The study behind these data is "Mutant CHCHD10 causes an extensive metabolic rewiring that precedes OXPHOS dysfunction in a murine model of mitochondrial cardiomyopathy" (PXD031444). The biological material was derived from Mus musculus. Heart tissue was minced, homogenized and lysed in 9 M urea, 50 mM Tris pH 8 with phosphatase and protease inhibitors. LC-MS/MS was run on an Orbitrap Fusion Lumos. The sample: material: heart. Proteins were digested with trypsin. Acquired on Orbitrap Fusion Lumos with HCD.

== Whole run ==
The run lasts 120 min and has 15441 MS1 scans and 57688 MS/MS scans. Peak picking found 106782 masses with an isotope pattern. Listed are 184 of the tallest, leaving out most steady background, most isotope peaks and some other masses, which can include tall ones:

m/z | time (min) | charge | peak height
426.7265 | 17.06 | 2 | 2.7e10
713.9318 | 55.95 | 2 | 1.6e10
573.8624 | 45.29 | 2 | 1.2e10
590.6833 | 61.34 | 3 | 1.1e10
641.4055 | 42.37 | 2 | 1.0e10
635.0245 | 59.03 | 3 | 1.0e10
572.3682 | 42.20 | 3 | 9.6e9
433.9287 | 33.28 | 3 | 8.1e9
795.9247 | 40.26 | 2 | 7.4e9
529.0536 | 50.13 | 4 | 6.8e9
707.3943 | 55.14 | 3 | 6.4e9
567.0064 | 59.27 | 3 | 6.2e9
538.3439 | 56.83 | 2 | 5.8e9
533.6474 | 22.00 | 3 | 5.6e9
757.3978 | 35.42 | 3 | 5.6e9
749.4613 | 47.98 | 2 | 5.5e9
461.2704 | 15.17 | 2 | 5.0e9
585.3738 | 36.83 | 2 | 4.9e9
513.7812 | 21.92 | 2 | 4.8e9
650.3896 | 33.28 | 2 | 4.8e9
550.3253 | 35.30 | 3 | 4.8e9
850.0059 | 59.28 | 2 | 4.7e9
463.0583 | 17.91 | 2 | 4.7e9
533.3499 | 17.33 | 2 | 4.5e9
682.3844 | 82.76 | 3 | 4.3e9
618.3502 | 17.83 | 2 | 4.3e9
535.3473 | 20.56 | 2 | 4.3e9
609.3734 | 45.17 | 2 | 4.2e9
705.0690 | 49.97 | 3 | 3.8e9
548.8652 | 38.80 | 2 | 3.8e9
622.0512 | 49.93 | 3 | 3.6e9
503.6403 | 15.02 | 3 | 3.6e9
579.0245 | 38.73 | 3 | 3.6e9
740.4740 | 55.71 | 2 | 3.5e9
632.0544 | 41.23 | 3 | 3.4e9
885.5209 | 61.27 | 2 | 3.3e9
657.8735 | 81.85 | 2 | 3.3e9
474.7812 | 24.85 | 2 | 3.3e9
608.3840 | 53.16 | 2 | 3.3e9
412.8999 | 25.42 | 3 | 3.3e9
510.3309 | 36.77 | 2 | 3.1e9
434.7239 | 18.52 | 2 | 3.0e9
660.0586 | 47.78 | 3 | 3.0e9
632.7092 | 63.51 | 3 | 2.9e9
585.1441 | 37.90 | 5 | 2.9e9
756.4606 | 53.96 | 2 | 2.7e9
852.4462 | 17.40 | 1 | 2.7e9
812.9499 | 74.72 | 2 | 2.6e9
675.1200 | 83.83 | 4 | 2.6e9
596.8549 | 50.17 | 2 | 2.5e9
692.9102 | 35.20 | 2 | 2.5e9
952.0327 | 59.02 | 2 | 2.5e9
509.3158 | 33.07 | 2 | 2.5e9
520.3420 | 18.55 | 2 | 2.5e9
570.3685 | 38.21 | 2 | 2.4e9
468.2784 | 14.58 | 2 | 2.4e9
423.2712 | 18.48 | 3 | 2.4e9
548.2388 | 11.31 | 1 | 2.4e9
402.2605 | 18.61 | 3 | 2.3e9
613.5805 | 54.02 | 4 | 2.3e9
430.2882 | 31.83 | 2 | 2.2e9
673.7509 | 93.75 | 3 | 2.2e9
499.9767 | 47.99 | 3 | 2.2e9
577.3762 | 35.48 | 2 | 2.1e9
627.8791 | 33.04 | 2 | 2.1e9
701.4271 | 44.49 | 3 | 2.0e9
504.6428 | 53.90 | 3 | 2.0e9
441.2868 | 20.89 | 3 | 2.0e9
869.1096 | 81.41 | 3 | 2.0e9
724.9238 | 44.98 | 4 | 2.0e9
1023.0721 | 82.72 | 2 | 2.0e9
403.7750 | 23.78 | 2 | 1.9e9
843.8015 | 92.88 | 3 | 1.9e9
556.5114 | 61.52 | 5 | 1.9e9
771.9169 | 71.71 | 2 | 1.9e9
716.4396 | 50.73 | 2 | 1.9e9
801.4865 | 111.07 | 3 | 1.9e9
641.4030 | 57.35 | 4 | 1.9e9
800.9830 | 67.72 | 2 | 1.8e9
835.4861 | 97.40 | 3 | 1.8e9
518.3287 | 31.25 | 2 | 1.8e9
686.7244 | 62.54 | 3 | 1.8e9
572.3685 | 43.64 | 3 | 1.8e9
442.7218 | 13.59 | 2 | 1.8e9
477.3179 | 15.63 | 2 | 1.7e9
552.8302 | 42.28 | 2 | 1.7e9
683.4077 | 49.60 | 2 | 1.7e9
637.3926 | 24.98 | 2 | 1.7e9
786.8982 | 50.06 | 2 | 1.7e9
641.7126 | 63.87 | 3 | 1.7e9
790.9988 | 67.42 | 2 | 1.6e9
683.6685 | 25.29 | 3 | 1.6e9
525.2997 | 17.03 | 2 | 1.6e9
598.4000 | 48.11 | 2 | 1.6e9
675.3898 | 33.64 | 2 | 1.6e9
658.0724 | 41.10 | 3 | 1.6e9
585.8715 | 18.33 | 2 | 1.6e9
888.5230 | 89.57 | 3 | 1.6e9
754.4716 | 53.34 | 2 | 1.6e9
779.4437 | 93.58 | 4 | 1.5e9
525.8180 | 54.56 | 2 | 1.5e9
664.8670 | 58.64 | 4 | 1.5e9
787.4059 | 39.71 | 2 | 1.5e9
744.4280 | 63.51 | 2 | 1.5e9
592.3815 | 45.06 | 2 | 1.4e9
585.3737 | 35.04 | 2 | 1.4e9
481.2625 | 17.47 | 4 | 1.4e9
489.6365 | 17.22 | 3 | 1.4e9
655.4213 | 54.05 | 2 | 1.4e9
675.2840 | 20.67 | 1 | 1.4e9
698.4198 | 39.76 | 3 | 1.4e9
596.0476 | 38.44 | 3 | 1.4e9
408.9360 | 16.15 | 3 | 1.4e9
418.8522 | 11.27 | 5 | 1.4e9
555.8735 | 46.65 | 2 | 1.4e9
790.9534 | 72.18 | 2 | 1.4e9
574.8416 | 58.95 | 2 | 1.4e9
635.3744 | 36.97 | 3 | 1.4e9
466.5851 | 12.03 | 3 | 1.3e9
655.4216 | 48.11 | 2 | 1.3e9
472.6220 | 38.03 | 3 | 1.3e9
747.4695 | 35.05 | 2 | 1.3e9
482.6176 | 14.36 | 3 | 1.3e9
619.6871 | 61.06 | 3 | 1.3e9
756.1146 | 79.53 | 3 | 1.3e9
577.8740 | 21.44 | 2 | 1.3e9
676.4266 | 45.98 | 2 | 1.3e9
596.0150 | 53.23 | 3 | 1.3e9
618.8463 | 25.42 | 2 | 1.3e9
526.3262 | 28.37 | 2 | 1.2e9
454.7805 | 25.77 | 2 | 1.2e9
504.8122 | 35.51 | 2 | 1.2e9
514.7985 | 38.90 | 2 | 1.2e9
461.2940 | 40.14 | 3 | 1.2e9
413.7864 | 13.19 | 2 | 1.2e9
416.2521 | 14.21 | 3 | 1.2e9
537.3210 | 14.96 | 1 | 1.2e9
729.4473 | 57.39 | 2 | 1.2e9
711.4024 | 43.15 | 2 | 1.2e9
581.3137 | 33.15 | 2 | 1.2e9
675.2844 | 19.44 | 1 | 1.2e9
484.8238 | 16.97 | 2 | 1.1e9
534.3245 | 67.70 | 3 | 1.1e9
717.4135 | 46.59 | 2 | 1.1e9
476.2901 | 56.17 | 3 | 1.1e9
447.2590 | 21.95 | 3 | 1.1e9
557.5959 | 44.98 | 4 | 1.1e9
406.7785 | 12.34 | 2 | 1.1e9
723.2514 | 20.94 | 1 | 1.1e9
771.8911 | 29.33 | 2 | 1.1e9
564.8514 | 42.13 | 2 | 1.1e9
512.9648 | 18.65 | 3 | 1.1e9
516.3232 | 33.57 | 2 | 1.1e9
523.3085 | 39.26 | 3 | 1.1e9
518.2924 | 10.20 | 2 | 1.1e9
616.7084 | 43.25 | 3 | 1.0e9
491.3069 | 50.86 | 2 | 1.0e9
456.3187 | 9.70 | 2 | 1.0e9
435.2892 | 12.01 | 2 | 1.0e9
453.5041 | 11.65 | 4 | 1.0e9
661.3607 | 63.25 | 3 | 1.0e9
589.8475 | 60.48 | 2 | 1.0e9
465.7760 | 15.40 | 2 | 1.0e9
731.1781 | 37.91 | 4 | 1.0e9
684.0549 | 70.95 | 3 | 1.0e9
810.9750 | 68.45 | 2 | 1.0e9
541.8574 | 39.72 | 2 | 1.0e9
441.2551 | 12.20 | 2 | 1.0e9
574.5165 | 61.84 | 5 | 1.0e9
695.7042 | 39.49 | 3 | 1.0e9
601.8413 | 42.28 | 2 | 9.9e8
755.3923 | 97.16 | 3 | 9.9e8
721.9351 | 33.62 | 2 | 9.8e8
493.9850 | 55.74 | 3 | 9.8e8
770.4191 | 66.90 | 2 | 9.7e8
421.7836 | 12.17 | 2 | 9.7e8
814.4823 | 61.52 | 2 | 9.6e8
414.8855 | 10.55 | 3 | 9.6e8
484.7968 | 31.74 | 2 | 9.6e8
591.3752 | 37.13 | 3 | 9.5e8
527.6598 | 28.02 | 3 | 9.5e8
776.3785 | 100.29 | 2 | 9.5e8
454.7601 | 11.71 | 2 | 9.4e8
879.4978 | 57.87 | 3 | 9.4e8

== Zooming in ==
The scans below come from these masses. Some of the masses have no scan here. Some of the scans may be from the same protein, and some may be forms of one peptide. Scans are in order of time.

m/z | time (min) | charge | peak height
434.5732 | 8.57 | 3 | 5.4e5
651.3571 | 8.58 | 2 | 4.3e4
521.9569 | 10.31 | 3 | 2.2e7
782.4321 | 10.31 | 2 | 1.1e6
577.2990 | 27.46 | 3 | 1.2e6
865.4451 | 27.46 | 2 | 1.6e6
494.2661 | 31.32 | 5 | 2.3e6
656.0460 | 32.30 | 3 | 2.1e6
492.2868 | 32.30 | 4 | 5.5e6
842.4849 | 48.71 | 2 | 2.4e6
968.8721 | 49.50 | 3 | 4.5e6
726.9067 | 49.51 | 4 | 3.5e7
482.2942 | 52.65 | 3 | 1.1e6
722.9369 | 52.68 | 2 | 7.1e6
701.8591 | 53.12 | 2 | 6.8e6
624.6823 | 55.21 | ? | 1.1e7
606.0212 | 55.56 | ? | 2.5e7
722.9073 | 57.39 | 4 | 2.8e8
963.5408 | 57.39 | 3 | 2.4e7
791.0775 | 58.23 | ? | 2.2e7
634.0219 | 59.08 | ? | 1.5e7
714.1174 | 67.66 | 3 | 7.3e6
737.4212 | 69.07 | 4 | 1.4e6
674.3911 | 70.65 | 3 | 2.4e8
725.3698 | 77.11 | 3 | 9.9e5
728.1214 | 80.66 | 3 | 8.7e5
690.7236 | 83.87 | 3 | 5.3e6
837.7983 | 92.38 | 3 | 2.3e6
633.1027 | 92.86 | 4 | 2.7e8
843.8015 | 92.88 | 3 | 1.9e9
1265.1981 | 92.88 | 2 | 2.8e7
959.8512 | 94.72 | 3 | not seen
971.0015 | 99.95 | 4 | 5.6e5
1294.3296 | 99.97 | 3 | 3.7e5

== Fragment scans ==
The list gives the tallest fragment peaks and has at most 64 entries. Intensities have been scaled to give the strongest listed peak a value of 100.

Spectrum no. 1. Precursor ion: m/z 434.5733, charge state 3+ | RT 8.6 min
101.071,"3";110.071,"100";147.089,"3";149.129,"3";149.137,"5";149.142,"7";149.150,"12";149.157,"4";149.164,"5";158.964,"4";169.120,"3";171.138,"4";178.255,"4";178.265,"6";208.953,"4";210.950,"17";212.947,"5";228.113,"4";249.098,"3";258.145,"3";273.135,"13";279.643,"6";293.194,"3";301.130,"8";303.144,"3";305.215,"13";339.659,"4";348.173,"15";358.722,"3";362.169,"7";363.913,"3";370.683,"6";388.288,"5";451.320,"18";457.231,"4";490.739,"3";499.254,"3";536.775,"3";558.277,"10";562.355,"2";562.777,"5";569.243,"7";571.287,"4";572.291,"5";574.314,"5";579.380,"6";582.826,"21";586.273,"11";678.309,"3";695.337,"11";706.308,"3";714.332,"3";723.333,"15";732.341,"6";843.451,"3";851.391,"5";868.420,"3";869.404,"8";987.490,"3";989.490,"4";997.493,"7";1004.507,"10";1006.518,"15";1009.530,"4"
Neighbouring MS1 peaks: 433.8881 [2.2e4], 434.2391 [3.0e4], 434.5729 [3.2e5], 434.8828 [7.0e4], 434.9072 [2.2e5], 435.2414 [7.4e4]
Peaks accounted for:
451.320  y1 +K(+304.21)
579.380  y2 +Q
358.722  y3(2+) +H
582.826  y6(2+) +YRE
301.130  b2 +HY
457.231  b3 +R
586.273  b4 +E
723.333  b5 +H
362.169  b5(2+)
851.391  b6 +Q
562.355  y2-NH3
574.314  y6-NH3(2+)
569.243  b4-NH3
706.308  b5-NH3
273.135  a2
558.277  a4
695.337  a5
101.071  Q immonium
110.071  H immonium
305.215  tag ion
Assignment: HYREHQK(+304.21) [99%]
Source protein: Isocitrate dehydrogenase [NADP], mitochondrial (Idh2, P54071)

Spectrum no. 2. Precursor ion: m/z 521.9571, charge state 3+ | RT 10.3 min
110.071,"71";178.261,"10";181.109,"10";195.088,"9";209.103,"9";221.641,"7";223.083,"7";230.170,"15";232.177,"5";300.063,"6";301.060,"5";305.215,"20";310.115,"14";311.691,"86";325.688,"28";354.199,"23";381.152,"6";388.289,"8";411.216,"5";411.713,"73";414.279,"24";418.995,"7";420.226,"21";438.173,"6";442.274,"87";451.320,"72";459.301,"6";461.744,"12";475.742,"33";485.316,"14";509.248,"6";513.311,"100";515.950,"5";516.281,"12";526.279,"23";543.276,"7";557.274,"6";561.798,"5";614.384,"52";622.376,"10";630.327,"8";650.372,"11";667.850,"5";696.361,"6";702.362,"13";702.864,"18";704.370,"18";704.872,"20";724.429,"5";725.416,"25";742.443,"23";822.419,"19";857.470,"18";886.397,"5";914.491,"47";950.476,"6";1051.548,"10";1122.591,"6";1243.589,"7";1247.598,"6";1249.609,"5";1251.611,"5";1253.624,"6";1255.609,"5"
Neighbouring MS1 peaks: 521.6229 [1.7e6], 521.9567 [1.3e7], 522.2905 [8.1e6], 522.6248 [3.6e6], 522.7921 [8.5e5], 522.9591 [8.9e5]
Peaks accounted for:
451.320  y1 +K(+304.21)
614.384  y2 +Y
742.443  y3 +Q
857.470  y4 +D
914.491  y5 +G
1051.548  y6 +H
526.279  y6(2+)
1122.591  y7 +A
561.798  y7(2+)
442.274  b1 +(+304.21)-H
221.641  b1(2+)
513.311  b2 +A
650.372  b3 +H
325.688  b3(2+)
354.199  b4(2+) +G
822.419  b5 +D
411.713  b5(2+)
950.476  b6 +Q
475.742  b6(2+)
557.274  b7(2+) +Y
724.429  y3-H2O
725.416  y3-NH3
414.279  a1
485.316  a2
622.376  a3
515.950  p-H2O(3+)
516.281  p-NH3(3+)
181.109  int AH-CO
195.088  int HG
209.103  int AH
310.115  int HGD
381.152  int AHGD
438.173  int HGDQ
110.071  H immonium
305.215  tag ion
Assignment: (+304.21)-HAHGDQYK(+304.21) [99%]
Source protein: Isocitrate dehydrogenase [NADP], mitochondrial (Idh2, P54071)

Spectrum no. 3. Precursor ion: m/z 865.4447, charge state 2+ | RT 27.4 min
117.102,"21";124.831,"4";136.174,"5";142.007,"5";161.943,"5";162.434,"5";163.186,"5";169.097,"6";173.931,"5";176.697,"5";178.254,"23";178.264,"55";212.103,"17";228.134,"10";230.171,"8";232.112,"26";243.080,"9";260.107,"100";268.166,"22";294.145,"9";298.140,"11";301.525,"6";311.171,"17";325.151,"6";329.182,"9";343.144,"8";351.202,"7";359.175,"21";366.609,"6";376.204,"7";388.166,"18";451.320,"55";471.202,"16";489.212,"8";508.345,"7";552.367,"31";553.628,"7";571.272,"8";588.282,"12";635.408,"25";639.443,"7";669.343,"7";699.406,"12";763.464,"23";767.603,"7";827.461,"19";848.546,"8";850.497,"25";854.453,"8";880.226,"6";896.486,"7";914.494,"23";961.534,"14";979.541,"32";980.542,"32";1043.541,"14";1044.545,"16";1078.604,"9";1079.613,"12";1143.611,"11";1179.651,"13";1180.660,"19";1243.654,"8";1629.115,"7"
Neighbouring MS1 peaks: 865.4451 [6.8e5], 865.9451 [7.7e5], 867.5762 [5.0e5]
Peaks accounted for:
451.320  y1 +K(+304.21)
552.367  y2 +T
699.406  y3 +M(+15.99)
827.461  y5 +GA
914.494  y6 +S
1043.541  y7 +E
1243.654  y9 +TV
260.107  b2 +VC(+57.02)
359.175  b3 +V
588.282  b5 +QT
635.408  y3-CH4SO
763.464  y5-CH4SO
850.497  y6-CH4SO
896.486  y6-H2O
979.541  y7-CH4SO
1078.604  y8-CH4SO
1179.651  y9-CH4SO
669.343  b6-H2O
232.112  a2
311.171  int VQT-H2O
329.182  int VQT
388.166  int C(+57.02)VQ
489.212  int C(+57.02)VQT
980.542  y7-CH4SO 13C
1044.545  y7 13C
1079.613  y8-CH4SO 13C
1180.660  y9-CH4SO 13C
Assignment: VC(+57.02)VQTVESGAM(+15.99)TK(+304.21) [99%]
Source protein: Isocitrate dehydrogenase [NADP], mitochondrial (Idh2, P54071)

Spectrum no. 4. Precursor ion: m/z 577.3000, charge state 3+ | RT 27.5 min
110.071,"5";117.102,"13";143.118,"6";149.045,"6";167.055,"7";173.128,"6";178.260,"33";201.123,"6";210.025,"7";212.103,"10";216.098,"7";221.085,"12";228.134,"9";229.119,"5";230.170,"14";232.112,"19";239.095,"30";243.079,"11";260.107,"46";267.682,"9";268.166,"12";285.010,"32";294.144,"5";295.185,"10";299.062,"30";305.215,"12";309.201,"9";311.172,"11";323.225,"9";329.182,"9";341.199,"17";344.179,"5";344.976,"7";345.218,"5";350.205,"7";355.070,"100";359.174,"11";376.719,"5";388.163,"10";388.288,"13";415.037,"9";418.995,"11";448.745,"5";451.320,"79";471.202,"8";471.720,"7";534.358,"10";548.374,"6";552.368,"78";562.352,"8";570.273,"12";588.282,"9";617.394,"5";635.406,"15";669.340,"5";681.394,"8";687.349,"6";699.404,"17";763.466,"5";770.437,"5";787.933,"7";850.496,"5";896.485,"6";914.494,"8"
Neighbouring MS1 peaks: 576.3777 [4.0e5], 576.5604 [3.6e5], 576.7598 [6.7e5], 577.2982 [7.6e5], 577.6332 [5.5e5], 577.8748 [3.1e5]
Same neutral mass as scan 3, at another charge and at about the same time. Shared peaks include scan 3's b2, b3, b5, y1, y2, y3 and y6.
Peaks accounted for:
451.320  y1 +K(+304.21)
552.368  y2 +T
699.404  y3 +M(+15.99)
350.205  y3(2+)
770.437  y4 +A
914.494  y6 +SG
260.107  b2 +VC(+57.02)
359.174  b3 +V
588.282  b5 +QT
687.349  b6 +V
534.358  y2-H2O
267.682  y2-H2O(2+)
635.406  y3-CH4SO
681.394  y3-H2O
341.199  y3-H2O(2+)
376.719  y4-H2O(2+)
763.466  y5-CH4SO
850.496  y6-CH4SO
896.485  y6-H2O
448.745  y6-H2O(2+)
570.273  b5-H2O
669.340  b6-H2O
232.112  a2
216.098  int SGA
311.172  int VQT-H2O
329.182  int VQT
388.163  int C(+57.02)VQ
305.215  tag ion
Assignment: VC(+57.02)VQTVESGAM(+15.99)TK(+304.21) [99%]
Source protein: Isocitrate dehydrogenase [NADP], mitochondrial (Idh2, P54071)

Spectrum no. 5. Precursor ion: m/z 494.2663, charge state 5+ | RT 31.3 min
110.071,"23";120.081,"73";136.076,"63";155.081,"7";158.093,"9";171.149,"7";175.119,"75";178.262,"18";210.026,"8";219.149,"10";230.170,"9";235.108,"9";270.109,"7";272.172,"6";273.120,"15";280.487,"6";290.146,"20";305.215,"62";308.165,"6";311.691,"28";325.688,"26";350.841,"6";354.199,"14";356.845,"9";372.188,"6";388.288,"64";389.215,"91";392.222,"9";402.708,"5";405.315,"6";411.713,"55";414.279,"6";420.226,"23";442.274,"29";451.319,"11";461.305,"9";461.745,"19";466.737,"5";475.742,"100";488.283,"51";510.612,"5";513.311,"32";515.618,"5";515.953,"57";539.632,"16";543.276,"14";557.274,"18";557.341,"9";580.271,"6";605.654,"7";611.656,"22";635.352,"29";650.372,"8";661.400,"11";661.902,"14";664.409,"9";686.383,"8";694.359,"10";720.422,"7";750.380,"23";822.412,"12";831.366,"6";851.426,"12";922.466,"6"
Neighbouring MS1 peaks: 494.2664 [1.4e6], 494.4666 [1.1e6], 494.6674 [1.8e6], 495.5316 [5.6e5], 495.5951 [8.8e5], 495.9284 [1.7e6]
Relative to scan 2, the neutral mass is about 903.45 Da heavier. The peaks in common include scan 2's b2, b3, b3(2+), b4(2+), b5, b5(2+), b6(2+) and b7(2+).
Peaks accounted for:
175.119  y1 +R
290.146  y2 +D
389.215  y3 +V
488.283  y4 +V
635.352  y5 +F
750.380  y6 +D
851.426  y7 +T
922.466  y8 +A
442.274  b1 +(+304.21)-H
513.311  b2 +A
650.372  b3 +H
325.688  b3(2+)
354.199  b4(2+) +G
822.412  b5 +D
411.713  b5(2+)
475.742  b6(2+) +Q
557.274  b7(2+) +Y
515.953  b8(3+) +K(+304.21)
539.632  b9(3+) +A
611.656  b11(3+) +TD
158.093  y1-NH3
273.120  y2-NH3
372.188  y3-NH3
402.708  b5-H2O(2+)
466.737  b6-H2O(2+)
414.279  a1
720.422  int K(+304.21)ATD
110.071  H immonium
120.081  F immonium
136.076  Y immonium
305.215  tag ion
Assignment: (+304.21)-HAHGDQYK(+304.21)ATDFVVDR [99%]
Source protein: Isocitrate dehydrogenase [NADP], mitochondrial (Idh2, P54071)

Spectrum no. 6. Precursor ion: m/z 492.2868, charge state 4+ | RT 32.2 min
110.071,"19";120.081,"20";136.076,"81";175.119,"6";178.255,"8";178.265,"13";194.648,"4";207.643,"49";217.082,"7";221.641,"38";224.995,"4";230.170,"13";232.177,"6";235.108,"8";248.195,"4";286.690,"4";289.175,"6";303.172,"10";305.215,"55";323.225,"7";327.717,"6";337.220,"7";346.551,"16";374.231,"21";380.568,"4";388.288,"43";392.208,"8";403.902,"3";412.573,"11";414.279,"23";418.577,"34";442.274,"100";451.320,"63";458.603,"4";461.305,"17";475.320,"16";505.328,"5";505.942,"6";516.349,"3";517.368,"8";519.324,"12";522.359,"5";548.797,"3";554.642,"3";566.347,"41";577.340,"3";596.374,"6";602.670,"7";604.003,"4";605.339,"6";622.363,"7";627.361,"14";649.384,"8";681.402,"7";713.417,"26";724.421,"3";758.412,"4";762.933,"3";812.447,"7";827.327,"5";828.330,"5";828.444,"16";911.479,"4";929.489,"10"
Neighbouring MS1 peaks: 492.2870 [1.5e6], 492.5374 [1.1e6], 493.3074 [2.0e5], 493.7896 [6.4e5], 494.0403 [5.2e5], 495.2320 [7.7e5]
Peaks accounted for:
451.320  y1 +K(+304.21)
566.347  y2 +D
713.417  y3 +F
828.444  y4 +D
929.489  y5 +T
681.402  y6(2+) +K(+304.21)
762.933  y7(2+) +Y
442.274  b1 +(+304.21)-H
221.641  b1(2+)
605.339  b2 +Y
303.172  b2(2+)
519.324  b3(2+) +K(+304.21)
346.551  b3(3+)
627.361  b5(2+) +TD
418.577  b5(3+)
758.412  b7(2+) +FD
505.942  b7(3+)
911.479  y5-H2O
414.279  a1
577.340  a2
217.082  int TD
596.374  int YK(+304.21)
649.384  int K(+304.21)TD
812.447  int YK(+304.21)TD
110.071  H immonium
120.081  F immonium
136.076  Y immonium
305.215  tag ion
Assignment: (+304.21)-HYK(+304.21)TDFDK(+304.21) [99%]
Source protein: Isocitrate dehydrogenase [NADP], mitochondrial (Idh2, P54071)

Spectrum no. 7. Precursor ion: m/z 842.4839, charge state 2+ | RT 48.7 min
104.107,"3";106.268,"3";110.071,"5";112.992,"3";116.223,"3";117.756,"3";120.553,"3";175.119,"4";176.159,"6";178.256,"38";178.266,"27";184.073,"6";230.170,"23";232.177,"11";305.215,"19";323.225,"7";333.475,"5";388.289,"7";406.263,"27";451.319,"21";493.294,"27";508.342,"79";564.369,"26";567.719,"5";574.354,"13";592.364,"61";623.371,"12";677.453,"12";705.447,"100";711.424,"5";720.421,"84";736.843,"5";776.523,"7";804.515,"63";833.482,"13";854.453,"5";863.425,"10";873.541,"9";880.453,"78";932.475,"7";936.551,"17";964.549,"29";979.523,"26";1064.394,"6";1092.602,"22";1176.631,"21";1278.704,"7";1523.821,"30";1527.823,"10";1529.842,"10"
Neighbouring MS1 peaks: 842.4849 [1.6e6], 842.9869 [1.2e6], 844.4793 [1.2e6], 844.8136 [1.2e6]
Peaks accounted for:
451.319  y1 +K(+304.21)
508.342  y2 +G
623.371  y3 +D
720.421  y4 +P
880.453  y5 +C(+57.02)
979.523  y6 +V
1092.602  y7 +L
1278.704  y9 +SV
406.263  b1 +(+304.21)-T
493.294  b2 +S
592.364  b3 +V
705.447  b4 +L
804.515  b5 +V
964.549  b6 +C(+57.02)
1176.631  b8 +PD
863.425  y5-NH3
574.354  b3-H2O
564.369  a3
677.453  a4
776.523  a5
936.551  a6
833.482  p-H2O(2+)
305.215  tag ion
Assignment: (+304.21)-TSVLVC(+57.02)PDGK(+304.21) [99%]
Source protein: Isocitrate dehydrogenase [NADP], mitochondrial (Idh2, P54071)

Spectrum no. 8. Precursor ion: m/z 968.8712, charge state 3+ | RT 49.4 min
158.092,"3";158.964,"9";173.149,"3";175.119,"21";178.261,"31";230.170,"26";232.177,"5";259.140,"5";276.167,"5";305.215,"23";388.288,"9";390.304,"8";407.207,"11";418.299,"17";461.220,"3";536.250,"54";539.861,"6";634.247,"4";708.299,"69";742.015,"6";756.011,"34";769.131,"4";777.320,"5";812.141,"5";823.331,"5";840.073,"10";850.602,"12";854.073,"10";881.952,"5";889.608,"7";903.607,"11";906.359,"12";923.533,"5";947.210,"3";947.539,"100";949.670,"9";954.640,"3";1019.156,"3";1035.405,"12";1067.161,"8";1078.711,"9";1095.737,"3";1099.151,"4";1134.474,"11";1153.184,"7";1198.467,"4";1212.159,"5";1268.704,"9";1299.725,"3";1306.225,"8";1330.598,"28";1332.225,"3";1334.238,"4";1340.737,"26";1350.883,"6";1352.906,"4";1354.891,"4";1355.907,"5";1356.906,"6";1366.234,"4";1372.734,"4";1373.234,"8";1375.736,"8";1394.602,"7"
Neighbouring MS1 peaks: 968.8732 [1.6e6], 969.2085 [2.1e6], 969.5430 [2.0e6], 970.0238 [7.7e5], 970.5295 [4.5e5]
Peaks accounted for:
175.119  y1 +R
276.167  y2 +T
407.207  y3 +M
536.250  y4 +E
708.299  y6 +GD
823.331  y7 +D
1198.467  y10 +VEM(+15.99)
1394.602  y12 +PV
418.299  b1 +(+304.21)-I
850.602  b2 +K(+304.21)
949.670  b3 +V
1078.711  b4 +E
539.861  b4(2+)
756.011  b5(2+) +K(+304.21)
854.073  b7(2+) +PV
903.607  b8(2+) +V
1099.151  b11(2+) +EM(+15.99)D
158.092  y1-NH3
259.140  y2-NH3
634.247  y5-NH3
906.359  y8-CH4SO
1035.405  y9-CH4SO
1134.474  y10-CH4SO
1330.598  y12-CH4SO
1306.225  b15-H2O(2+)
390.304  a1
947.539  p-CH4SO(3+)
305.215  tag ion
Assignment: (+304.21)-IK(+304.21)VEK(+304.21)PVVEM(+15.99)DGDEMTR [99%]
Source protein: Isocitrate dehydrogenase [NADP], mitochondrial (Idh2, P54071)

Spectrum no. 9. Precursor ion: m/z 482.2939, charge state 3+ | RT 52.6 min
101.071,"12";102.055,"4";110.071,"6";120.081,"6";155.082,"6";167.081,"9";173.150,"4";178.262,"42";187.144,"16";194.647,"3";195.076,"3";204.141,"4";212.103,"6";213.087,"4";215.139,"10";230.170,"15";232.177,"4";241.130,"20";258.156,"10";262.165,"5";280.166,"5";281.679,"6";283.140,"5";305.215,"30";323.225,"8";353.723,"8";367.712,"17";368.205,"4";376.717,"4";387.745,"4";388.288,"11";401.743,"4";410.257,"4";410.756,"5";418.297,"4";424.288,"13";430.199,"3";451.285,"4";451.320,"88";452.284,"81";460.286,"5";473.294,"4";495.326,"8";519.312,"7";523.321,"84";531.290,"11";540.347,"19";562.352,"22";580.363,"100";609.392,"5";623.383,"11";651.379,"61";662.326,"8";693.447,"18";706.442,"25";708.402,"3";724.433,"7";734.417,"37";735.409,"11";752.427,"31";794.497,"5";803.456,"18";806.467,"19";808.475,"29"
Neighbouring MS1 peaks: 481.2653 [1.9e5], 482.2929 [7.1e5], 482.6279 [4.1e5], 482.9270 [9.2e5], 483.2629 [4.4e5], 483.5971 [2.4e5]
Peaks accounted for:
451.320  y1 +K(+304.21)
580.363  y2 +E
693.447  y3 +L
794.497  y4 +T
452.284  b1 +(+304.21)-F
523.321  b2 +A
651.379  b3 +Q
752.427  b4 +T
562.352  y2-H2O
281.679  y2-H2O(2+)
734.417  b4-H2O
424.288  a1
495.326  a2
623.383  a3
724.433  a4
187.144  int TL-CO
215.139  int TL
101.071  Q immonium
102.055  E immonium
120.081  F immonium
305.215  tag ion
Assignment: (+304.21)-FAQTLEK(+304.21) [99%]
Source protein: Isocitrate dehydrogenase [NADP], mitochondrial (Idh2, P54071)

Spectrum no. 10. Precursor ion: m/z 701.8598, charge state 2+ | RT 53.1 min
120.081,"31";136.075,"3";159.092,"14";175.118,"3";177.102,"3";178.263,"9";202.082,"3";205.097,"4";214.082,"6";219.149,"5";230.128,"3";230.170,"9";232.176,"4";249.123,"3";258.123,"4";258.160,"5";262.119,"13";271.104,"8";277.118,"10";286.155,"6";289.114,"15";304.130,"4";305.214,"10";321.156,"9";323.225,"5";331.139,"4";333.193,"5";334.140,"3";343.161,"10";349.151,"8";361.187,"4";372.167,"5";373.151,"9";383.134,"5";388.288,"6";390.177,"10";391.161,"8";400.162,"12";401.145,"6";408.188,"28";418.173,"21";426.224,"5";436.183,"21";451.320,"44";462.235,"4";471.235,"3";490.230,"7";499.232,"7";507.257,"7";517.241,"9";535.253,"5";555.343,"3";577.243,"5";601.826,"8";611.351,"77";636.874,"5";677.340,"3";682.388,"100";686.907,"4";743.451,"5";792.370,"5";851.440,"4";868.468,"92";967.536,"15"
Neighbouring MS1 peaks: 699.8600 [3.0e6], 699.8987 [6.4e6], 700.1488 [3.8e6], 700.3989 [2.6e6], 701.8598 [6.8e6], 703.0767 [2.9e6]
Peaks accounted for:
451.320  y1 +K(+304.21)
611.351  y2 +C(+57.02)
682.388  y3 +A
868.468  y4 +W
967.536  y5 +V
289.114  b4
436.183  b5 +F
535.253  b6 +V
792.370  b8 +WA
851.440  y4-NH3
214.082  b3-H2O
271.104  b4-H2O
418.173  b5-H2O
517.241  b6-H2O
408.188  a5
507.257  a6
177.102  int GF-CO
202.082  int SGG
205.097  int GF
230.128  int WA-CO
258.123  int WA
258.160  int VW-CO
262.119  int GGF
286.155  int VW
349.151  int SGGF
361.187  int GGFV
120.081  F immonium
159.092  W immonium
305.214  tag ion
Assignment: SSGGFVWAC(+57.02)K(+304.21) [99%]
Source protein: Isocitrate dehydrogenase [NADP], mitochondrial (Idh2, P54071)

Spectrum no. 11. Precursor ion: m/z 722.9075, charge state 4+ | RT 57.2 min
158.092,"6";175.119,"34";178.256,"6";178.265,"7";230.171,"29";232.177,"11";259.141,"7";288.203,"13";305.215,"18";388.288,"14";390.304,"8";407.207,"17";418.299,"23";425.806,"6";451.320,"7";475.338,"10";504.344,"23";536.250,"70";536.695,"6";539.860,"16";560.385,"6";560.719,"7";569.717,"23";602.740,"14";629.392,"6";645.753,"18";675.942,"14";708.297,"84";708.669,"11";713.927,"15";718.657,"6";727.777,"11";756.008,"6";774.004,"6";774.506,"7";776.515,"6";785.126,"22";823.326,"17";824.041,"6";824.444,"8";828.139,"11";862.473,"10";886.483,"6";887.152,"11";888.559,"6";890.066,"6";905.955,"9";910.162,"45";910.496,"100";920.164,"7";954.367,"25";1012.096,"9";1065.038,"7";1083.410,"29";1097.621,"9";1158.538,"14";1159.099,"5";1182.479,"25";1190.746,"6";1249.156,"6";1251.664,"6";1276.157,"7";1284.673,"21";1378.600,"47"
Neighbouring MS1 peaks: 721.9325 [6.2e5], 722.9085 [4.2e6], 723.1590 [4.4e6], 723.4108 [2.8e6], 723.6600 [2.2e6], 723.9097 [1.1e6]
Against scan 8, this peptide measures about 15.99 Da lighter. The peaks in common include that scan's b1, b4(2+), b5(2+), y1, y3, y4, y6 and y7. Moved by the same mass: that scan's y10 to 1182.479, y12 to 1378.600.
Peaks accounted for:
175.119  y1 +R
407.207  y3 +MT
536.250  y4 +E
708.297  y6 +GD
823.326  y7 +D
954.367  y8 +M
1083.410  y9 +E
1182.479  y10 +V
1378.600  y12 +PV
905.955  y13(2+) +K(+304.21)
824.444  y16(3+) +K(+304.21)VE
418.299  b1 +(+304.21)-I
425.806  b2(2+) +K(+304.21)
475.338  b3(2+) +V
539.860  b4(2+) +E
756.008  b5(2+) +K(+304.21)
504.344  b5(3+)
536.695  b6(3+) +P
569.717  b7(3+) +V
602.740  b8(3+) +V
645.753  b9(3+) +E
727.777  b11(3+) +MD
785.126  b13(3+) +GD
828.139  b14(3+) +E
158.092  y1-NH3
259.141  y2-NH3
390.304  a1
718.657  p-NH3(4+)
305.215  tag ion
Assignment: (+304.21)-IK(+304.21)VEK(+304.21)PVVEMDGDEMTR [99%]
Source protein: Isocitrate dehydrogenase [NADP], mitochondrial (Idh2, P54071)

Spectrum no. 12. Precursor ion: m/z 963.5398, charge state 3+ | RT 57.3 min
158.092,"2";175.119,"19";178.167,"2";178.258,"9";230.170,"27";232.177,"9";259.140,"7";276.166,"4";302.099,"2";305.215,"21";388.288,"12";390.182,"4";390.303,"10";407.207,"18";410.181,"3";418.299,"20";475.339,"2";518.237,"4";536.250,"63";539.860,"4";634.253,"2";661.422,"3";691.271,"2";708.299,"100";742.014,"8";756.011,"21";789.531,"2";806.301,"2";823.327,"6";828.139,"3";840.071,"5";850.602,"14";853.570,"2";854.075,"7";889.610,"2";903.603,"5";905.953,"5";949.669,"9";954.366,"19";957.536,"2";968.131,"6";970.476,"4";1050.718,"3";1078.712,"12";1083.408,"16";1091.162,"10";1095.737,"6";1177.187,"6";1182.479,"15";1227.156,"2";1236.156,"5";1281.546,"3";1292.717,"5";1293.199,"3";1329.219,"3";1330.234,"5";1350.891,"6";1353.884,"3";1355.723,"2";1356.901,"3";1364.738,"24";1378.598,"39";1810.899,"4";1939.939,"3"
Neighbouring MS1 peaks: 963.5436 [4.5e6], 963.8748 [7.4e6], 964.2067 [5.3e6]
The same neutral mass as scan 11, in a different charge state and at about the same time. The peaks in common include that scan's y4, y6, y7, y8, y9, y10, y12 and y13(2+).
Peaks accounted for:
175.119  y1 +R
276.166  y2 +T
407.207  y3 +M
536.250  y4 +E
708.299  y6 +GD
823.327  y7 +D
954.366  y8 +M
1083.408  y9 +E
1182.479  y10 +V
1281.546  y11 +V
1378.598  y12 +P
1810.899  y13 +K(+304.21)
905.953  y13(2+)
1939.939  y14 +E
970.476  y14(2+)
1236.156  y16(2+) +K(+304.21)V
418.299  b1 +(+304.21)-I
850.602  b2 +K(+304.21)
949.669  b3 +V
475.339  b3(2+)
1078.712  b4 +E
539.860  b4(2+)
756.011  b5(2+) +K(+304.21)
854.075  b7(2+) +PV
903.603  b8(2+) +V
968.131  b9(2+) +E
1091.162  b11(2+) +MD
1177.187  b13(2+) +GD
158.092  y1-NH3
259.140  y2-NH3
390.182  y3-NH3
518.237  y4-H2O
634.253  y5-NH3
691.271  y6-NH3
806.301  y7-NH3
1227.156  y16-H2O(2+)
390.303  a1
1050.718  a4
957.536  p-H2O(3+)
302.099  int GDE
661.422  int K(+304.21)VE
305.215  tag ion
Assignment: (+304.21)-IK(+304.21)VEK(+304.21)PVVEMDGDEMTR [99%]
Source protein: Isocitrate dehydrogenase [NADP], mitochondrial (Idh2, P54071)

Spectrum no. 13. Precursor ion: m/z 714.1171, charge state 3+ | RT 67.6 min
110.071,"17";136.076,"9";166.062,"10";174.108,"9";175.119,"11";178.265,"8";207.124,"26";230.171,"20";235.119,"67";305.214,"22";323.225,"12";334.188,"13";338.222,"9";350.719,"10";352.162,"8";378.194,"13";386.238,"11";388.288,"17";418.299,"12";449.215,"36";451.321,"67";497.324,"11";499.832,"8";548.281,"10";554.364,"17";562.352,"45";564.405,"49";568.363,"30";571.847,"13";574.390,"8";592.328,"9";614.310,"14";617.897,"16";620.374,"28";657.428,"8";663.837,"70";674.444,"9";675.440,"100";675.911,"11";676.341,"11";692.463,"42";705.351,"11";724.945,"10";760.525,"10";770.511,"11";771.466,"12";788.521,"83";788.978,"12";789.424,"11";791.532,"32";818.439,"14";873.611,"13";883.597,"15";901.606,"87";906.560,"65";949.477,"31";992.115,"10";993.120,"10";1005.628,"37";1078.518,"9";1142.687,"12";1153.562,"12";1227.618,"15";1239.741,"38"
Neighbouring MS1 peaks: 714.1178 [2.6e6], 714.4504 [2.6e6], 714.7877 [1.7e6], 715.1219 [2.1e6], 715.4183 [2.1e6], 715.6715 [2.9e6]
Peaks accounted for:
451.321  y1 +K(+304.21)
564.405  y2 +L
692.463  y3 +Q
791.532  y4 +V
906.560  y5 +D
1005.628  y6 +V
1142.687  y7 +H
571.847  y7(2+)
1239.741  y8 +P
620.374  y8(2+)
562.352  b2 +EK(+304.21)
675.440  b3 +L
338.222  b3(2+)
788.521  b4 +I
901.606  b5 +L
499.832  b6(2+) +P
568.363  b7(2+) +H
617.897  b8(2+) +V
724.945  b10(2+) +DV
788.978  b11(2+) +Q
657.428  b3-H2O
770.511  b4-H2O
883.597  b5-H2O
760.525  a4
873.611  a5
207.124  int PH-CO
235.119  int PH
334.188  int PHV
352.162  int HVD
449.215  int PHVD
548.281  int PHVDV
676.341  int PHVDVQ
110.071  H immonium
305.214  tag ion
Assignment: EK(+304.21)LILPHVDVQLK(+304.21) [99%]
Source protein: Isocitrate dehydrogenase [NADP], mitochondrial (Idh2, P54071)

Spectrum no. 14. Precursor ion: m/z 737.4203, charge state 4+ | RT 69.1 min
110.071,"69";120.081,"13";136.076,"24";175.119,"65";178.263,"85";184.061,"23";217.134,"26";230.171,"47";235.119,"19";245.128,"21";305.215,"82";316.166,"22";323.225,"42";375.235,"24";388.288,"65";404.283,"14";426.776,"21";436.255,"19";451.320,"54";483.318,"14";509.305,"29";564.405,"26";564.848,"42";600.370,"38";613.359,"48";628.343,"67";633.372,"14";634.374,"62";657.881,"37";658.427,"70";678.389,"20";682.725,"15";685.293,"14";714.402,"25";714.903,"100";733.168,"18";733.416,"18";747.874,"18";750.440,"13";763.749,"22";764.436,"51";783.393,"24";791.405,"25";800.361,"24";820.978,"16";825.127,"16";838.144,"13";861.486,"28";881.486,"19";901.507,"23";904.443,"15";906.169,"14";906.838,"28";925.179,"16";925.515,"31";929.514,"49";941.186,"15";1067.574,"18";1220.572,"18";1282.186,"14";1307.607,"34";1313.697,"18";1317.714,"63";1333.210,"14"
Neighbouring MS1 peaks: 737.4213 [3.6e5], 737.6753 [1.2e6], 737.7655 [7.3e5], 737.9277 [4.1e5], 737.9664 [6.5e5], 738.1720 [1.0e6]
Peaks accounted for:
175.119  y1 +R
375.235  y3 +SL
658.427  y6 +ALV
901.507  y8 +QD
861.486  y12(2+)
436.255  b1 +(+304.21)-M
678.389  b3 +LE
613.359  b5(2+) +K(+304.21)D
682.725  b9(3+)
763.749  b11(3+) +QD
825.127  b13(3+) +AL
733.168  p-NH3(4+)
305.215  tag ion
733.416  p-NH3(4+) 13C
Assignment: (+304.21)-MLEK(+304.21)DVC(+57.02)EK(+304.21)QDALVSLR [99%]
Source protein: Protein RUFY3 (Rufy3, Q9D394)

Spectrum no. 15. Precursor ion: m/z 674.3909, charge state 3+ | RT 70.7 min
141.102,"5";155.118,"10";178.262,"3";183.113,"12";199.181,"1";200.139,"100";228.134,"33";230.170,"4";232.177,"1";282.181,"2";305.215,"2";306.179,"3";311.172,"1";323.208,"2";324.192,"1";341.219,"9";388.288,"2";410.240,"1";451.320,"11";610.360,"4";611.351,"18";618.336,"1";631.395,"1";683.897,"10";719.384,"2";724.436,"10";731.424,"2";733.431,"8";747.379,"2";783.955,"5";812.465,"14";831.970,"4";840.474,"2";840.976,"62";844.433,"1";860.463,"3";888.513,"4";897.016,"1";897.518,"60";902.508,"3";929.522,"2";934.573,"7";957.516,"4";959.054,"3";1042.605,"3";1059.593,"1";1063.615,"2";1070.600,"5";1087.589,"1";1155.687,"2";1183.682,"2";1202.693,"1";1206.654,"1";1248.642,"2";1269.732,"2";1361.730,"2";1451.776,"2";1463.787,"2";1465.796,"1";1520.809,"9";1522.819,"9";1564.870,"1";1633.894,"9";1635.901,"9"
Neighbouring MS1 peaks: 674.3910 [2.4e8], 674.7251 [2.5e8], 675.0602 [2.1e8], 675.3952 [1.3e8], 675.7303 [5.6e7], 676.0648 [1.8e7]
Peaks accounted for:
451.320  y1 +K(+304.21)
611.351  y2 +C(+57.02)
306.179  y2(2+)
724.436  y3 +I
934.573  y5 +PI
1063.615  y6 +E
610.360  y7(2+) +R
683.897  y8(2+) +F
733.431  y9(2+) +V
783.955  y10(2+) +T
812.465  y11(2+) +G
840.976  y12(2+) +G
897.518  y13(2+) +L
228.134  b2 +NI
341.219  b3 +L
1087.589  b10
1202.693  y7-NH3
831.970  y12-H2O(2+)
888.513  y13-H2O(2+)
323.208  b3-H2O
324.192  b3-NH3
200.139  a2
1059.593  a10
305.215  tag ion
Assignment: NILGGTVFREPIIC(+57.02)K(+304.21) [99%]
Source protein: Isocitrate dehydrogenase [NADP], mitochondrial (Idh2, P54071)

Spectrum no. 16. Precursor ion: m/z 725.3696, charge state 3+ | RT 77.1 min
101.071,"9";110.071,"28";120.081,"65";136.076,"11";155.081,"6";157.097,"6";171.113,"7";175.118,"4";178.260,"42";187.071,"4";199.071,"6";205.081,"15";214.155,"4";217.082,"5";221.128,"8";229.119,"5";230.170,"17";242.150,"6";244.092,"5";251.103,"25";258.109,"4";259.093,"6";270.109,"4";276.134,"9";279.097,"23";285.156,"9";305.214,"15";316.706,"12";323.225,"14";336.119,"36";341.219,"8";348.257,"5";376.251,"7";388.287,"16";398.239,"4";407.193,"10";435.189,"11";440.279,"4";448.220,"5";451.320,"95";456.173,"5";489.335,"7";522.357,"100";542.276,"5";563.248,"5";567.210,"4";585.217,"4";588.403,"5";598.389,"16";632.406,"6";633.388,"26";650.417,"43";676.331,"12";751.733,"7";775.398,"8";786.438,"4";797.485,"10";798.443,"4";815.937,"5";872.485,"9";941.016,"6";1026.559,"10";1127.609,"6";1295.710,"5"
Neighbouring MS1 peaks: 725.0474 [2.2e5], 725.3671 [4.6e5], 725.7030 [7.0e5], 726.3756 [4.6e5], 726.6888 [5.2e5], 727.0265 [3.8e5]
Peaks accounted for:
451.320  y1 +K(+304.21)
522.357  y2 +A
650.417  y3 +Q
797.485  y4 +F
279.097  b2 +DY
336.119  b3 +G
435.189  b4 +V
563.248  b5 +Q
676.331  b6 +L
775.398  b7 +V
632.406  y3-H2O
633.388  y3-NH3
251.103  a2
407.193  a4
157.097  int GV
187.071  int EG
199.071  int DT-H2O
214.155  int QL-CO
217.082  int DT
229.119  int VE
242.150  int QL
244.092  int GAD
258.109  int EGA
259.093  int EE
276.134  int FQ
285.156  int GVQ
341.219  int VQL
398.239  int GVQL
448.220  int YGVQ
101.071  Q immonium
120.081  F immonium
136.076  Y immonium
305.214  tag ion
Assignment: DYGVQLVEEGADTFQAK(+304.21) [99%]
Source protein: Large ribosomal subunit protein uL15m (Mrpl15, Q9CPR5)

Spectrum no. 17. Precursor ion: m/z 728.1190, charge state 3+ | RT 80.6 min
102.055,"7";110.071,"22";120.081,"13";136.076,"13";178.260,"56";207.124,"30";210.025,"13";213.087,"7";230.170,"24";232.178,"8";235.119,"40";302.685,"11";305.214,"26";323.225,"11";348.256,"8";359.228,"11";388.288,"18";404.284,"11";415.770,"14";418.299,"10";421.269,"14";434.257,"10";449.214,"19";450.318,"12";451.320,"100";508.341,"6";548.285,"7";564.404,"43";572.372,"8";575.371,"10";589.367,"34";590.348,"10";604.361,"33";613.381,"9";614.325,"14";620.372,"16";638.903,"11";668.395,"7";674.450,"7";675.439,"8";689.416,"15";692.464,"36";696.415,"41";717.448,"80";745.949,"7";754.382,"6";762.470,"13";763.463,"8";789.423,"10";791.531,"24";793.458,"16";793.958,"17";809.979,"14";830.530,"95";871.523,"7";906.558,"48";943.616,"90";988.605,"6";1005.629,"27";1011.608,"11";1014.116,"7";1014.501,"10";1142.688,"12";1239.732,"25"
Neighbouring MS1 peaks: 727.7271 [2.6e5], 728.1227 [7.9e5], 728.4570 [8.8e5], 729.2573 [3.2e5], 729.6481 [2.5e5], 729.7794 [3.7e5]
Relative to scan 13, the neutral mass is about 42.01 Da heavier. The peaks in common include that scan's y2, y3, y4, y5, y6, y7, y8 and y8(2+). Shifted by that mass, divided by the ion's charge: scan 13's b2 to 604.361, b3 to 717.448, b3(2+) to 359.228, b4 to 830.530, b5 to 943.616.
Peaks accounted for:
451.320  y1 +K(+304.21)
564.404  y2 +L
692.464  y3 +Q
791.531  y4 +V
906.558  y5 +D
1005.629  y6 +V
1142.688  y7 +H
1239.732  y8 +P
620.372  y8(2+)
434.257  b1 +(+304.21)-E
604.361  b2 +K(+42.01)
302.685  b2(2+)
717.448  b3 +L
359.228  b3(2+)
830.530  b4 +I
415.770  b4(2+)
943.616  b5 +L
589.367  b7(2+) +PH
638.903  b8(2+) +V
696.415  b9(2+) +D
745.949  b10(2+) +V
809.979  b11(2+) +Q
674.450  y3-H2O
675.439  y3-NH3
988.605  y6-NH3
668.395  y9-NH3(2+)
207.124  int PH-CO
235.119  int PH
449.214  int PHVD
548.285  int PHVDV
102.055  E immonium
110.071  H immonium
305.214  tag ion
Assignment: (+304.21)-EK(+42.01)LILPHVDVQLK(+304.21) [90%]
Source protein: Isocitrate dehydrogenase [NADP], mitochondrial (Idh2, P54071)

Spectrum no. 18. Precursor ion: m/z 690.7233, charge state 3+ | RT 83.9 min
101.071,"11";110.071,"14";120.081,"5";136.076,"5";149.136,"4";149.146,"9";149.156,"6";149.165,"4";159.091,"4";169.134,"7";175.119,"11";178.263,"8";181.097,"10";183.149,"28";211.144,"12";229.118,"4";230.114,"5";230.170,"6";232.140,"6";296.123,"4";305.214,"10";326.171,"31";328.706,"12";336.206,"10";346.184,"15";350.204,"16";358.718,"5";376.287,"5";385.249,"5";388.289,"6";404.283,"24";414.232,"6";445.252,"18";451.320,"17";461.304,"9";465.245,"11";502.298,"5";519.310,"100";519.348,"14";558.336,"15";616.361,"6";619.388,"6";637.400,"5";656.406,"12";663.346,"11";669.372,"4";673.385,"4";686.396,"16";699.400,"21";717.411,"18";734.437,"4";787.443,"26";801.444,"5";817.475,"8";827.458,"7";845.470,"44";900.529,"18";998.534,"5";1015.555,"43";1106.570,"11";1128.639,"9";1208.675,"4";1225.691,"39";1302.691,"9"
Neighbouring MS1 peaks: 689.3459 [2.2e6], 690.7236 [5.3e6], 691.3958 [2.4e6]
Peaks accounted for:
175.119  y1 +R
232.140  y2 +G
346.184  y3 +N
445.252  y4 +V
558.336  y5 +L
686.396  y6 +Q
787.443  y7 +T
900.529  y8 +L
1015.555  y9 +D
1128.639  y10 +I
1225.691  y11 +P
404.283  b1 +(+304.21)-V
519.310  b2 +D
616.361  b3 +P
717.411  b4 +T
845.470  b5 +Q
669.372  y6-NH3
998.534  y9-NH3
1208.675  y11-NH3
699.400  b4-H2O
827.458  b5-H2O
376.287  a1
817.475  a5
183.149  int PI-CO
211.144  int PI
229.118  int ID
230.114  int TQ
326.171  int PID
101.071  Q immonium
305.214  tag ion
Assignment: (+304.21)-VDPTQPIDLTQLVNGR [99%]
Source protein: Large ribosomal subunit protein uL15m (Mrpl15, Q9CPR5)

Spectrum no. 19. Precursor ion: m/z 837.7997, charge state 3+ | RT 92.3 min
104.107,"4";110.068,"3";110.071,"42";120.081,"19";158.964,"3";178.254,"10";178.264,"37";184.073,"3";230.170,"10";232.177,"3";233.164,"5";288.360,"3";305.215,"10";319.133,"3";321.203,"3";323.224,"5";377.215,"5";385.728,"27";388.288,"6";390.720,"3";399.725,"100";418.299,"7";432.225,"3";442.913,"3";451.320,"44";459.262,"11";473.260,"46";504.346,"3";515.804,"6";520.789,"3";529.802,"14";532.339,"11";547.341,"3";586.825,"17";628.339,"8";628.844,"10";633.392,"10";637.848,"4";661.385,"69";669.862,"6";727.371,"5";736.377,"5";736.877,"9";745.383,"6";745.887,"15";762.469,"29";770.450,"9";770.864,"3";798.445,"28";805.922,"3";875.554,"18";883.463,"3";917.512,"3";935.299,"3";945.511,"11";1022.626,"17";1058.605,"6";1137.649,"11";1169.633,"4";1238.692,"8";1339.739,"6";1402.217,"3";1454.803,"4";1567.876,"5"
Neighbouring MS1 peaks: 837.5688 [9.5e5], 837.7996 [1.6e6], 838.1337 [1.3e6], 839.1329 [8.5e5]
Peaks accounted for:
451.320  y1 +K(+304.21)
762.469  y4 +D(-18.01)TI
875.554  y5 +L
1022.626  y6 +F
1137.649  y7 +D
1238.692  y8 +T
1339.739  y9 +T
418.299  b1 +(+304.21)-L
532.339  b2 +N
661.385  b3 +E
798.445  b4 +H
399.725  b4(2+)
945.511  b5 +F
473.260  b5(2+)
1058.605  b6 +L
529.802  b6(2+)
586.825  b7(2+) +N
745.383  b10(2+) +TTD
390.720  b4-H2O(2+)
628.339  b8-H2O(2+)
736.377  b10-H2O(2+)
736.877  b10-NH3(2+)
504.346  a2
633.392  a3
770.450  a4
917.512  a5
110.071  H immonium
120.081  F immonium
305.215  tag ion
628.844  b8-H2O(2+) 13C
Assignment: (+304.21)-LNEHFLNTTDFLD(-18.01)TIK(+304.21) [55%]; (+304.21)-LNEHFLNTTDFLDT(-18.01)IK(+304.21) [35%]
Too few site-determining ions to place the modification firmly.
Source protein: Isocitrate dehydrogenase [NADP], mitochondrial (Idh2, P54071)

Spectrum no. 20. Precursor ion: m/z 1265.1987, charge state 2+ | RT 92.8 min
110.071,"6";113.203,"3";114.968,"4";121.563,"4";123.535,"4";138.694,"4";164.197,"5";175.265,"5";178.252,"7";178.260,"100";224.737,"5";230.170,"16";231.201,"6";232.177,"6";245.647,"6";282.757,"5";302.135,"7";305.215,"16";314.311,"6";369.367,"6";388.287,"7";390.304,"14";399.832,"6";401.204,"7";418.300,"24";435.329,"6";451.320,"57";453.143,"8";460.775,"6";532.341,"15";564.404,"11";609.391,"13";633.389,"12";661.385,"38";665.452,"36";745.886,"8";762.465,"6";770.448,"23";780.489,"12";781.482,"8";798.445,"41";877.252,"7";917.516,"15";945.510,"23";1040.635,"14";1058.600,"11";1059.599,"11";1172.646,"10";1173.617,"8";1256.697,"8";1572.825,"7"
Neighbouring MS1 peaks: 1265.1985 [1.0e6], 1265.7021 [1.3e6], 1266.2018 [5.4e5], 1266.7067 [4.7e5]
Peaks accounted for:
451.320  y1 +K(+304.21)
564.404  y2 +I
665.452  y3 +T
780.489  y4 +D
1040.635  y6 +FL
1256.697  y8 +TD
418.300  b1 +(+304.21)-L
532.341  b2 +N
661.385  b3 +E
798.445  b4 +H
945.510  b5 +F
1058.600  b6 +L
1172.646  b7 +N
762.465  y4-H2O
390.304  a1
633.389  a3
770.448  a4
917.516  a5
110.071  H immonium
305.215  tag ion
1059.599  b6 13C
Assignment: (+304.21)-LNEHFLNTTDFLDTIK(+304.21) [99%]
Source protein: Isocitrate dehydrogenase [NADP], mitochondrial (Idh2, P54071)

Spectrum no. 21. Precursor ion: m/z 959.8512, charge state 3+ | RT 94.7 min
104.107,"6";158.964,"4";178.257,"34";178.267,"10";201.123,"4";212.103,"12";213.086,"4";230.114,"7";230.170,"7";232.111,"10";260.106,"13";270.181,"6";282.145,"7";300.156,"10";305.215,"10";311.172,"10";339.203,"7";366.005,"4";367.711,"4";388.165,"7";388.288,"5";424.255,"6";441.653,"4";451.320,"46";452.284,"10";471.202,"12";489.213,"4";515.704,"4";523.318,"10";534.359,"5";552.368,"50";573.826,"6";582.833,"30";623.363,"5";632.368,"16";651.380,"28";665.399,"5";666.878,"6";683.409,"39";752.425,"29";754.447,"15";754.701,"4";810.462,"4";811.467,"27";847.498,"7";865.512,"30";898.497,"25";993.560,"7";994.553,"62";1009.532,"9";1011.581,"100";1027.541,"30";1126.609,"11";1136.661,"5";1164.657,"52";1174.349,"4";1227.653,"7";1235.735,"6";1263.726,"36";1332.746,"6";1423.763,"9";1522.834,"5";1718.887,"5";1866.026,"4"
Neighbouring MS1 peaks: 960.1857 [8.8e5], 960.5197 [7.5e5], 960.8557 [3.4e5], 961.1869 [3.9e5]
Relative to scan 9, the neutral mass is about 1432.67 Da heavier. Shared peaks include that scan's b1, b2, b3, b4 and y1.
Peaks accounted for:
451.320  y1 +K(+304.21)
552.368  y2 +T
683.409  y3 +M
754.447  y4 +A
811.467  y5 +G
898.497  y6 +S
1027.541  y7 +E
1126.609  y8 +V
1227.653  y9 +T
452.284  b1 +(+304.21)-F
523.318  b2 +A
651.380  b3 +Q
752.425  b4 +T
865.512  b5 +L
994.553  b6 +E
1164.657  b7 +K(+42.01)
582.833  b7(2+)
1263.726  b8 +V
632.368  b8(2+)
1423.763  b9 +C(+57.02)
1522.834  b10 +V
534.359  y2-H2O
665.399  y3-H2O
1009.532  y7-H2O
847.498  b5-H2O
573.826  b7-H2O(2+)
623.363  b8-H2O(2+)
1136.661  a7
1235.735  a8
201.123  int TV
212.103  int QT-H2O
230.114  int QT
232.111  int VC(+57.02)-CO
260.106  int VC(+57.02)
270.181  int K(+42.01)V
282.145  int EK(+42.01)-H2O
300.156  int EK(+42.01)
388.165  int C(+57.02)VQ
489.213  int C(+57.02)VQT
305.215  tag ion
Assignment: (+304.21)-FAQTLEK(+42.01)VC(+57.02)VQTVESGAMTK(+304.21) [90%]
Source protein: Isocitrate dehydrogenase [NADP], mitochondrial (Idh2, P54071)

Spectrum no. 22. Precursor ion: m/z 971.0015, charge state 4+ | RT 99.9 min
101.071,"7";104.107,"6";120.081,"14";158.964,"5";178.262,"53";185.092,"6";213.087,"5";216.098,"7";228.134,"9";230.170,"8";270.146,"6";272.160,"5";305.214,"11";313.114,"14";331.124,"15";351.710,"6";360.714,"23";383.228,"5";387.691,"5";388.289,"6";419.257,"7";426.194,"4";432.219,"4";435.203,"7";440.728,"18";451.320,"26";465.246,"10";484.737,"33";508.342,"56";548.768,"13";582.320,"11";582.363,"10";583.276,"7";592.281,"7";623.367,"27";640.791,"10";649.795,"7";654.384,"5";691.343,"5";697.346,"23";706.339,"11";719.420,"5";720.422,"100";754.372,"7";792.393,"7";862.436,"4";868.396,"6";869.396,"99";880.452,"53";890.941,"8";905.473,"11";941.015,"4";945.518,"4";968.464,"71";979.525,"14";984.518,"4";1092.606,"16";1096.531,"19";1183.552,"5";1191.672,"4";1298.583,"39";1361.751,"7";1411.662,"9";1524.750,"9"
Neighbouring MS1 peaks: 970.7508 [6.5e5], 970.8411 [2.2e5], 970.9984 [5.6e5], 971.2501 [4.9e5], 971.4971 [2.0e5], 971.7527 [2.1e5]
Compared with scan 7, the neutral mass is about 2197.02 Da heavier. Shared peaks include scan 7's y1, y2, y3, y4, y5, y6 and y7.
Peaks accounted for:
451.320  y1 +K(+304.21)
508.342  y2 +G
623.367  y3 +D
720.422  y4 +P
360.714  y4(2+)
880.452  y5 +C(+57.02)
440.728  y5(2+)
979.525  y6 +V
1092.606  y7 +L
1191.672  y8 +V
419.257  b1 +(+304.21)-N
582.320  b2 +Y
697.346  b3 +D
754.372  b4 +G
869.396  b5 +D
968.464  b6 +V
1096.531  b7 +Q
1183.552  b8 +S
1298.583  b9 +D
1411.662  b10 +I
1524.750  b11 +L
351.710  y4-H2O(2+)
862.436  y5-H2O
432.219  y5-NH3(2+)
1361.751  y10-H2O
185.092  int PD-CO
213.087  int PD
216.098  int QS
228.134  int VQ
313.114  int QSD-H2O
331.124  int QSD
101.071  Q immonium
120.081  F immonium
305.214  tag ion
Assignment: (+304.21)-NYDGDVQSDILAQGFGSLGLM(+15.99)TSVLVC(+57.02)PDGK(+304.21) [99%]
Source protein: Isocitrate dehydrogenase [NADP], mitochondrial (Idh2, P54071)

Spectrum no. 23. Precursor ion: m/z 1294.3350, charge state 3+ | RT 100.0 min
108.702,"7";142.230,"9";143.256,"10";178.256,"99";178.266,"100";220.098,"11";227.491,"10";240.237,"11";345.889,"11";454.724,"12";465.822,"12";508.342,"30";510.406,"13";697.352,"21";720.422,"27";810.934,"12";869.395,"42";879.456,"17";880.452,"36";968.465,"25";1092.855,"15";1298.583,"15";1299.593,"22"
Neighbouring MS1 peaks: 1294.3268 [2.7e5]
The same neutral mass as scan 22, in a different charge state and at about the same time. Shared peaks include that scan's b3, b5, b6, b9, y2, y4 and y5.
Peaks accounted for:
508.342  y2 +GK(+304.21)
720.422  y4 +PD
880.452  y5 +C(+57.02)
697.352  b3 +(+304.21)-NYD
869.395  b5 +GD
968.465  b6 +V
1298.583  b9 +QSD
1299.593  b9 13C
Assignment: (+304.21)-NYDGDVQSDILAQGFGSLGLM(+15.99)TSVLVC(+57.02)PDGK(+304.21) [60%]
Source protein: Isocitrate dehydrogenase [NADP], mitochondrial (Idh2, P54071), if the peptide is right

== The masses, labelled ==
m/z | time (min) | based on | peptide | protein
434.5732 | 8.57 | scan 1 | HYREHQK(+304.21) | Idh2
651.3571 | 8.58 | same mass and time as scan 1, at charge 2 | HYREHQK(+304.21) | Idh2
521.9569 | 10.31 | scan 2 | (+304.21)-HAHGDQYK(+304.21) | Idh2
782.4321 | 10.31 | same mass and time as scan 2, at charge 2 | (+304.21)-HAHGDQYK(+304.21) | Idh2
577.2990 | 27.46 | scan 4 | VC(+57.02)VQTVESGAM(+15.99)TK(+304.21) | Idh2
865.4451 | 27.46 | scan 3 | VC(+57.02)VQTVESGAM(+15.99)TK(+304.21) | Idh2
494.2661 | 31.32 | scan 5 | (+304.21)-HAHGDQYK(+304.21)ATDFVVDR | Idh2
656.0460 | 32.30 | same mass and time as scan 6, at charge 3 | (+304.21)-HYK(+304.21)TDFDK(+304.21) | Idh2
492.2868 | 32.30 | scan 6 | (+304.21)-HYK(+304.21)TDFDK(+304.21) | Idh2
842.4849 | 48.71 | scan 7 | (+304.21)-TSVLVC(+57.02)PDGK(+304.21) | Idh2
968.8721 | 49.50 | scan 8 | (+304.21)-IK(+304.21)VEK(+304.21)PVVEM(+15.99)DGDEMTR | Idh2
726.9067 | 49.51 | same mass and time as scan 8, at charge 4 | (+304.21)-IK(+304.21)VEK(+304.21)PVVEM(+15.99)DGDEMTR | Idh2
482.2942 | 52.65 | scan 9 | (+304.21)-FAQTLEK(+304.21) | Idh2
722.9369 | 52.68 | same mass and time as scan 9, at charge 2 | (+304.21)-FAQTLEK(+304.21) | Idh2
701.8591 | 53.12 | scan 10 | SSGGFVWAC(+57.02)K(+304.21) | Idh2
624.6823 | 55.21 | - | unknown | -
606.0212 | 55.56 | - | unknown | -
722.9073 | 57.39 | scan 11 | (+304.21)-IK(+304.21)VEK(+304.21)PVVEMDGDEMTR | Idh2
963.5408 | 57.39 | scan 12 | (+304.21)-IK(+304.21)VEK(+304.21)PVVEMDGDEMTR | Idh2
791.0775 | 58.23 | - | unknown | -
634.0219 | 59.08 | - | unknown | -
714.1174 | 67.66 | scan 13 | EK(+304.21)LILPHVDVQLK(+304.21) | Idh2
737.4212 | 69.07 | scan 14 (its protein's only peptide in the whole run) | (+304.21)-MLEK(+304.21)DVC(+57.02)EK(+304.21)QDALVSLR | Rufy3 (rests on one peptide)
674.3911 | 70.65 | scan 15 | NILGGTVFREPIIC(+57.02)K(+304.21) | Idh2
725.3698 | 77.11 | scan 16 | DYGVQLVEEGADTFQAK(+304.21) | Mrpl15
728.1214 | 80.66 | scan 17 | (+304.21)-EK(+42.01)LILPHVDVQLK(+304.21) | Idh2
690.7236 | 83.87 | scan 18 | (+304.21)-VDPTQPIDLTQLVNGR | Mrpl15
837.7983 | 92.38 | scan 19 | (+304.21)-LNEHFLNTTDFLD(-18.01)TIK(+304.21) (site uncertain) | Idh2
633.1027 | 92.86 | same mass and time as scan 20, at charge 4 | (+304.21)-LNEHFLNTTDFLDTIK(+304.21) | Idh2
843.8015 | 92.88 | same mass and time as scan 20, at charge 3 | (+304.21)-LNEHFLNTTDFLDTIK(+304.21) | Idh2
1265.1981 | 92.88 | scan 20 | (+304.21)-LNEHFLNTTDFLDTIK(+304.21) | Idh2
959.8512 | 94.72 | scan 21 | (+304.21)-FAQTLEK(+42.01)VC(+57.02)VQTVESGAMTK(+304.21) | Idh2
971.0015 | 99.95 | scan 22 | (+304.21)-NYDGDVQSDILAQGFGSLGLM(+15.99)TSVLVC(+57.02)PDGK(+304.21) | Idh2
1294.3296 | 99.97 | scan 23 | (+304.21)-NYDGDVQSDILAQGFGSLGLM(+15.99)TSVLVC(+57.02)PDGK(+304.21) (uncertain) | Idh2, if the peptide is right

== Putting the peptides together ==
- Scans 1, 2, 3, 4, 5, 6, 7, 8, 9, 10, 11, 12, 13, 15, 17, 19, 20, 21 and 22: 14 peptides of Isocitrate dehydrogenase [NADP], mitochondrial (Idh2, P54071). These scans cover residues 44-60, 68-80, 141-155, 173-188, 273-280, 300-340, 354-360, 394-413 and 427-442 of its 452 residues. Scan 23 may belong here too.
- Scans 16 and 18: 2 peptides of Large ribosomal subunit protein uL15m (Mrpl15, Q9CPR5). These scans cover residues 109-124 and 134-150 of its 295 residues.